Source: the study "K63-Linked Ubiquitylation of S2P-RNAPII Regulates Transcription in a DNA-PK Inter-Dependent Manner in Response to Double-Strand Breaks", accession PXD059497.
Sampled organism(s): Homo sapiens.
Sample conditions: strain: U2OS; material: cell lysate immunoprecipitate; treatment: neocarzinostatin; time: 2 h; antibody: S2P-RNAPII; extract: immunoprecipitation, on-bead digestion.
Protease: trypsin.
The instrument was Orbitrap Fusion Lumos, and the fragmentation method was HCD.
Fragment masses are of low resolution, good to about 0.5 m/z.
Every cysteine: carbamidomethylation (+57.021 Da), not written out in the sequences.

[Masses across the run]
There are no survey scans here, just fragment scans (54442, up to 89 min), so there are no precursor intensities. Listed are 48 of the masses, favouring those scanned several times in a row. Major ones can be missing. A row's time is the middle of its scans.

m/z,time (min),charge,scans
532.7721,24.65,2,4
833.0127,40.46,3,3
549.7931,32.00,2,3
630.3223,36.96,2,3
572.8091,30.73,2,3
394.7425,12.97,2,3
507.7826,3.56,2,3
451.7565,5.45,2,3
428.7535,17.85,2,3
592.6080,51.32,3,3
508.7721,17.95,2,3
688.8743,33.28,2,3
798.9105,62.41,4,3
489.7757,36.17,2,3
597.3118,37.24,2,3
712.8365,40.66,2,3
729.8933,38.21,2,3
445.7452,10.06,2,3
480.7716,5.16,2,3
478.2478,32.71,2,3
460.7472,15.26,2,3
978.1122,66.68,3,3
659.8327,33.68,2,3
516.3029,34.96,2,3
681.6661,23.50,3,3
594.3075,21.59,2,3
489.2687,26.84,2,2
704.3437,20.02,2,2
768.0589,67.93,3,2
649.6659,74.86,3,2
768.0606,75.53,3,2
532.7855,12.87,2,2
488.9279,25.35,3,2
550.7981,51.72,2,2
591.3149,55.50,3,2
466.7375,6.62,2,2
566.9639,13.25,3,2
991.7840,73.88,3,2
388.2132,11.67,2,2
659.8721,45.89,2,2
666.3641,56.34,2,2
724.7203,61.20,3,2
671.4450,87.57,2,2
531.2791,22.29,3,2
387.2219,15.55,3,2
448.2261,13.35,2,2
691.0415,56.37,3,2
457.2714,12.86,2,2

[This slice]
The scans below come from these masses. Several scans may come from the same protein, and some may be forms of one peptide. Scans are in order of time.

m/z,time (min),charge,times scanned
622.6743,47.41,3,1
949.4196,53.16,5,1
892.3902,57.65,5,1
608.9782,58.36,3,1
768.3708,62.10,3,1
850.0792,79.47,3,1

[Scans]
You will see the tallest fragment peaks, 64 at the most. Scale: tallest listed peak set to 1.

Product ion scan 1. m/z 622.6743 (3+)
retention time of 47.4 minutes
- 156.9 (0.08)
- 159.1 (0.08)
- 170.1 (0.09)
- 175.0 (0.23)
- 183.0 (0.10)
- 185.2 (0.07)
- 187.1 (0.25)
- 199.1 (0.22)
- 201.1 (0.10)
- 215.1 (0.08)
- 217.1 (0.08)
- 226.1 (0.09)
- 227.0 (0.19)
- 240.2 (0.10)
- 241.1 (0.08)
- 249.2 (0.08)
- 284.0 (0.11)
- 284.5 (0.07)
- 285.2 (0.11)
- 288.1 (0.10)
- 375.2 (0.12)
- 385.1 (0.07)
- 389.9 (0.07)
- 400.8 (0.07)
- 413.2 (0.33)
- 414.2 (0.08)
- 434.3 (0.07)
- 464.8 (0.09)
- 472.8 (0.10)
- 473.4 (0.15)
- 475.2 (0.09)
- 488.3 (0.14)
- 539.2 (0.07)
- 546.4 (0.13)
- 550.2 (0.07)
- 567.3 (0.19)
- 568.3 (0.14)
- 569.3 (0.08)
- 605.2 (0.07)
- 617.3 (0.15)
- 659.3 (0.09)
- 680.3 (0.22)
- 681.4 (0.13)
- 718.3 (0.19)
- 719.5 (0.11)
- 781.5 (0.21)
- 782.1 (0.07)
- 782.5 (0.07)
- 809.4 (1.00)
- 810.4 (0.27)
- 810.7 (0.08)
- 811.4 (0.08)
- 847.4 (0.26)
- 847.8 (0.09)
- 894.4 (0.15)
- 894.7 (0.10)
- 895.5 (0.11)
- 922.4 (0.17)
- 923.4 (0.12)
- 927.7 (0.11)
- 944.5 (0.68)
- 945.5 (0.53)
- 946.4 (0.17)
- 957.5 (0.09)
Fragment matches:
- 175.0: y1 +R
- 288.1: y2 +L
- 375.2: y3 +S
- 488.3: y4 +L
- 617.3: y5 +E
- 847.4: y7 +ET
- 944.5: y8 +P
- 472.8: y8(2+)
- 285.2: b2 +RQ
- 413.2: b3 +Q
- 567.3: b5 +PG
- 284.0: b5(2+)
- 680.3: b6 +I
- 809.4: b7 +E
- 922.4: b8 +L
- 550.2: b5-NH3
- 385.1: a3
- 539.2: a5
- 718.3: y6 or y13-H2O(2+)
- 414.2: b3 13C
- 681.4: b6 13C
- 810.4: b7 13C
- 923.4: b8 13C
Assignment: RQQPGIELPETELSLR (confident)
From: Zinc finger protein 512 (ZNF512, Q96ME7)

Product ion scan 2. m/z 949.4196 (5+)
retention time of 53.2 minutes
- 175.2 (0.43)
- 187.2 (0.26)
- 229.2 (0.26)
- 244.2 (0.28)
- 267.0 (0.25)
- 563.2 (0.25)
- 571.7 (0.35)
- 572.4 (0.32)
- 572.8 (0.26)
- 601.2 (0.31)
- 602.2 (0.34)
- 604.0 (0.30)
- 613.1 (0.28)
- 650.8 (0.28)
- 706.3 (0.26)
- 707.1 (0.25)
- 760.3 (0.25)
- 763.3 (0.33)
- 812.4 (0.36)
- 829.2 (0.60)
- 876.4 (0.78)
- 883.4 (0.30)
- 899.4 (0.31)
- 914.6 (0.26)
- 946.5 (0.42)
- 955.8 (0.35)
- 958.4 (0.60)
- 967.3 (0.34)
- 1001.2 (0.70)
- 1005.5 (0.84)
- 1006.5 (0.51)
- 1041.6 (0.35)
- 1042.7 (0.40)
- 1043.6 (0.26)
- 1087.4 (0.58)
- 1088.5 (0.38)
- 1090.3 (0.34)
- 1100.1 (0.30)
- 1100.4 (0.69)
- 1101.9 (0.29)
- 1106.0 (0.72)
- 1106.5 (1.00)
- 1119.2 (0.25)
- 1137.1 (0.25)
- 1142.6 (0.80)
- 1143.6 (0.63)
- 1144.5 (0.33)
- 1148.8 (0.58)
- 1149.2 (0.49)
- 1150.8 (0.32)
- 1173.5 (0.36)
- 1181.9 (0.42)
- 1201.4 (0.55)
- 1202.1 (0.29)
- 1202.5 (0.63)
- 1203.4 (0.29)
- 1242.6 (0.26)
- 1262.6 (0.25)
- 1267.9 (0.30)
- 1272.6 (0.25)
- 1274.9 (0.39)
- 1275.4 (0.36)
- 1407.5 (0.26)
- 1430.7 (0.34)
Fragment matches:
- 175.2: y1 +R
- 563.2: y4 +EMK
- 763.3: y6 +SL
- 876.4: y7 +L
- 1005.5: y8 +E
- 1142.6: y9 +H
- 760.3: y12(2+) +DYV
- 1041.6: y17(2+)
- 1148.8: y28(3+)
- 1262.6: y31(3+) +ENV
- 613.1: b5
- 829.2: b7 +SE
- 958.4: b8 +E
- 1087.4: b9 +E
- 1201.4: b10 +N
- 601.2: b10(2+)
- 650.8: b11(2+) +V
- 1173.5: b19(2+)
- 1274.9: b21(2+) +SD
- 1272.6: a11
- 1006.5: y8 13C
- 1088.5: b9 13C
- 1143.6: y9 13C
Assignment: ERTPESEEENVEWETNRDDSDNGDINYDYVHELSLEMKR (confident)
From: Zinc finger CCCH domain-containing protein 13 (ZC3H13, Q5T200)

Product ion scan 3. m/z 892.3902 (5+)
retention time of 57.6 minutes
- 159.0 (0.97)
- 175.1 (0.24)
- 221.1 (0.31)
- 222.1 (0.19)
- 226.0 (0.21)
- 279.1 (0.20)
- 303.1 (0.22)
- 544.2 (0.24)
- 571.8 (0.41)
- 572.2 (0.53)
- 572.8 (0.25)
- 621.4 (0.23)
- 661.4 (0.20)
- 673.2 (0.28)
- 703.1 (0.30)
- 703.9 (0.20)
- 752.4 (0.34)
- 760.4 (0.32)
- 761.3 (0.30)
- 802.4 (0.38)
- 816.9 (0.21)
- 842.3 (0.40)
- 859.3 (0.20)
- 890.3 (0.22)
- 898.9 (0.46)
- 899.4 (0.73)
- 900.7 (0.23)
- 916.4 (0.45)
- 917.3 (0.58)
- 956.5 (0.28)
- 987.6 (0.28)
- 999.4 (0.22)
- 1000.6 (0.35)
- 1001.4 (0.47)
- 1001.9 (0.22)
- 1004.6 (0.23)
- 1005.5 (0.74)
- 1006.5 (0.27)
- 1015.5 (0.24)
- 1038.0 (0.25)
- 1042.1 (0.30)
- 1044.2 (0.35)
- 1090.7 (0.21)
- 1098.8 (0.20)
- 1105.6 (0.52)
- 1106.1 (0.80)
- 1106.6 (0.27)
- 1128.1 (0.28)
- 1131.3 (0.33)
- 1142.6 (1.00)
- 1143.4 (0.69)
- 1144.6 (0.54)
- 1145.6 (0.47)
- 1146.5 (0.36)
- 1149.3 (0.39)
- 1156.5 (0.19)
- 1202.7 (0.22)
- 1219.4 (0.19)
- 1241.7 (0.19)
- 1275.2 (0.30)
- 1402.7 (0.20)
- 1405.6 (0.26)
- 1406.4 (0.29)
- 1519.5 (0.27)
Against scan 2, this peptide measures about 285.15 Da lighter. The peaks in common include that scan's y1, y8, y9 and y12(2+). Moved by the same mass, divided by the ion's charge: scan 2's b7 to 544.2 (b5 here), b8 to 673.2 (b6 here), b9 to 802.4 (b7 here), b10 to 916.4 (b8 here), y17(2+) to 898.9 (y14(2+) here).
Fragment matches:
- 175.1: y1 +R
- 303.1: y2 +K
- 1005.5: y8
- 1142.6: y9 +H
- 571.8: y9(2+)
- 1241.7: y10 +V
- 621.4: y10(2+)
- 703.1: y11(2+) +Y
- 760.4: y12(2+) +D
- 898.9: y14(2+) +NY
- 1098.8: y18(2+)
- 1156.5: y19(2+) +D
- 1000.6: y25(3+)
- 1105.6: y27(3+) +WE
- 544.2: b5
- 673.2: b6 +E
- 802.4: b7 +E
- 916.4: b8 +N
- 1015.5: b9 +V
- 1275.2: b22(2+)
- 987.6: y8-H2O or a9
- 159.0: Imm-W
- 1006.5: y8 13C
- 1143.4: y9 13C
Assignment: TPESEEENVEWETNRDDSDNGDINYDYVHELSLEMKR (confident)
From: Zinc finger CCCH domain-containing protein 13 (ZC3H13, Q5T200)

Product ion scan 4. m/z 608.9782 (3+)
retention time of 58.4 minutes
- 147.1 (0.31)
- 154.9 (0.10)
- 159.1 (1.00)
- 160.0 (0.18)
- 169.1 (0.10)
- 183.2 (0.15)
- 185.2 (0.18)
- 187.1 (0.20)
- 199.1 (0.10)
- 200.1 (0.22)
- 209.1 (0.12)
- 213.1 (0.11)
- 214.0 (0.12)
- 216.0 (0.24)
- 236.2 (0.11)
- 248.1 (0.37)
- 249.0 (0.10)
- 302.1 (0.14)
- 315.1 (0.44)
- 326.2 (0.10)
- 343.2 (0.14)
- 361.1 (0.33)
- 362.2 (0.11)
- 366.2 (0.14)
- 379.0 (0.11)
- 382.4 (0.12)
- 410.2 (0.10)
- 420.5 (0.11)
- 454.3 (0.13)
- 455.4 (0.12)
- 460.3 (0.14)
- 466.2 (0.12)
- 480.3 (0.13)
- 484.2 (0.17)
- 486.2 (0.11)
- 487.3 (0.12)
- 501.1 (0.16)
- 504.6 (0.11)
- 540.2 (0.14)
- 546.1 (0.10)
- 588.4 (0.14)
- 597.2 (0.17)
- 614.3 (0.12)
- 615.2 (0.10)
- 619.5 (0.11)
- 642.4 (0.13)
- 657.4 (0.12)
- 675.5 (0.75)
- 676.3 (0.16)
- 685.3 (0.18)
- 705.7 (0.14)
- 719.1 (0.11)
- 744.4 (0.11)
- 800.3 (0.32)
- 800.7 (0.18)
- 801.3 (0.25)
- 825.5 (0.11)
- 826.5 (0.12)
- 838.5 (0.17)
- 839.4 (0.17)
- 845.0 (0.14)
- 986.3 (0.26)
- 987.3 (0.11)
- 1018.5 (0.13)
Fragment matches:
- 147.1: y1 +K
- 248.1: y2 +T
- 361.1: y3 +I
- 460.3: y4 +V
- 588.4: y5 +Q
- 675.5: y6 +S
- 838.5: y7 +Y
- 501.1: b4
- 614.3: b5 +L
- 685.3: b6 +A
- 800.3: b7 +D
- 986.3: b8 +W
- 343.2: b6(2+) or y3-H2O
- 159.1: Imm-W
- 362.2: y3 13C
- 676.3: y6 13C
- 987.3: b8 13C
Assignment: KEENLADWYSQVITK at M+1 (fairly confident)
From: Bifunctional glutamate/proline--tRNA ligase (EPRS1, P07814)

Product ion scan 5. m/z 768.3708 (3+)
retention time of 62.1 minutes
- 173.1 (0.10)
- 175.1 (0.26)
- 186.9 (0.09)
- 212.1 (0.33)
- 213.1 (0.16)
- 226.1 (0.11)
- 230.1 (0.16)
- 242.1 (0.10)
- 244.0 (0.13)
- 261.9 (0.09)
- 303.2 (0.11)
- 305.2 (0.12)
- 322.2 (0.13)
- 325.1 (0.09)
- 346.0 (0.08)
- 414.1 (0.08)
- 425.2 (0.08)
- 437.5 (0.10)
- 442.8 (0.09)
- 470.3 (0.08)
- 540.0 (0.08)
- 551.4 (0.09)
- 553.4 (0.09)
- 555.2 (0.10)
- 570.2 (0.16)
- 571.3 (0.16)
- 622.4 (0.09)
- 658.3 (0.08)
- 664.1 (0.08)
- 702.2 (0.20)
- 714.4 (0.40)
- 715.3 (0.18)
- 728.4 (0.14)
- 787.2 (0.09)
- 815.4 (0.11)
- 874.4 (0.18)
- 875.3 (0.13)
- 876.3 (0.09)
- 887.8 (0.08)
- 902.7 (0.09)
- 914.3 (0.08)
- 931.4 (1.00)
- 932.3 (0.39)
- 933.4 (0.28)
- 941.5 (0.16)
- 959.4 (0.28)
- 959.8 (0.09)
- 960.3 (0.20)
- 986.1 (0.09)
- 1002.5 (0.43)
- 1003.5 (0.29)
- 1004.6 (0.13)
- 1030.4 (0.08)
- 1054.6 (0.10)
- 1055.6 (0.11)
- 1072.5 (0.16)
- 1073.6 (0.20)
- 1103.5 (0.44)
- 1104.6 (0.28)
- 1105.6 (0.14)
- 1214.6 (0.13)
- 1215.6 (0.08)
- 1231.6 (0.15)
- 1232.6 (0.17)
Fragment matches:
- 175.1: y1 +R
- 322.2: y2 +F
- 570.2: y4 +TF
- 714.4: y6 +GS
- 874.4: y7 +C
- 931.4: y8 +G
- 1002.5: y9 +A
- 1103.5: y10 +T
- 1231.6: y11 +Q
- 1030.4: y19(2+)
- 244.0: b2 +KD
- 702.2: b6
- 815.4: b7 +L
- 959.4: b9 +SG
- 1072.5: b10 +I
- 305.2: y2-NH3
- 914.3: y8-NH3
- 226.1: b2-H2O
- 941.5: b9-H2O
- 932.3: y8 13C
- 1003.5: y9 13C
- 1104.6: y10 13C
Assignment: KDIEDTLSGIQTAGCGSTFFR (confident)
From: Calcium uptake protein 2, mitochondrial (MICU2, Q8IYU8)

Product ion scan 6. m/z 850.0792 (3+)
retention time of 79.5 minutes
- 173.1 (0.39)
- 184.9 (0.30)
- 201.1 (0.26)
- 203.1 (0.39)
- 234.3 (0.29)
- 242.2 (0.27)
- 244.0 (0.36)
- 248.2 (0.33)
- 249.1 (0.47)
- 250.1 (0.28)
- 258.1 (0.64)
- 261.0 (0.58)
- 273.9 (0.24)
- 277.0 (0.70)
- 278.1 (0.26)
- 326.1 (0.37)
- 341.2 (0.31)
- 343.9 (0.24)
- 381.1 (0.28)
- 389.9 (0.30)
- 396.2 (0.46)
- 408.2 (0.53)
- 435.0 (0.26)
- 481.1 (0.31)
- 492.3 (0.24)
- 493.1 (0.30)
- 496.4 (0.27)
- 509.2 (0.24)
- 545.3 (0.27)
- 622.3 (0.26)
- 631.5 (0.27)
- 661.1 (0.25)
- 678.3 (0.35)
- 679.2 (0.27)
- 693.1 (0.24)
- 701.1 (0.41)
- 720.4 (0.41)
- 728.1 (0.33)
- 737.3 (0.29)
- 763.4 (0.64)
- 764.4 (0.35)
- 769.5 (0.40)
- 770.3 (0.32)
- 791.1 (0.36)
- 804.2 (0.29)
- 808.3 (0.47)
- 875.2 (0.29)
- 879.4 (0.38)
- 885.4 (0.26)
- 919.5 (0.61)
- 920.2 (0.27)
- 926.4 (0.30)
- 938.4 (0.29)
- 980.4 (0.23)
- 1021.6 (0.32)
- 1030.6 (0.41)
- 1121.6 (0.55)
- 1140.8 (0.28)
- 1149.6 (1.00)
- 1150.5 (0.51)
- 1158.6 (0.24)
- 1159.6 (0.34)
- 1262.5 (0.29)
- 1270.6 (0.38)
Fragment matches:
- 234.3: y2 +SK
- 381.1: y3 +F
- 509.2: y4 +Q
- 622.3: y5 +L
- 769.5: y6 +F
- 1158.6: y9 +EME
- 879.4: y14(2+)
- 678.3: b5
- 396.2: b6(2+) +L
- 919.5: b7 +Q
- 1149.6: b9 +TE
- 1262.5: b10 +I
- 492.3: y4-NH3
- 1150.5: b9 13C
Assignment: RFMENLQTEIQEMEFLQFSK (confident)
From: Calcium uptake protein 2, mitochondrial (MICU2, Q8IYU8)

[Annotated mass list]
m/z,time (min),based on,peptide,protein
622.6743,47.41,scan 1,RQQPGIELPETELSLR,ZNF512
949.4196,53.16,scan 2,ERTPESEEENVEWETNRDDSDNGDINYDYVHELSLEMKR,ZC3H13
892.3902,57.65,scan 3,TPESEEENVEWETNRDDSDNGDINYDYVHELSLEMKR,ZC3H13
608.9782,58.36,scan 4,KEENLADWYSQVITK at M+1,EPRS1
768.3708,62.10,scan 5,KDIEDTLSGIQTAGCGSTFFR,MICU2
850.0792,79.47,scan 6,RFMENLQTEIQEMEFLQFSK,MICU2

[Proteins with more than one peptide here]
- Scans 2 and 3: 2 peptides of Zinc finger CCCH domain-containing protein 13 (ZC3H13, Q5T200). These scans cover residues 132-170 of its 1668 residues.
- Scans 5 and 6: 2 peptides of Calcium uptake protein 2, mitochondrial (MICU2, Q8IYU8). These scans cover residues 130-150 and 254-273 of its 434 residues.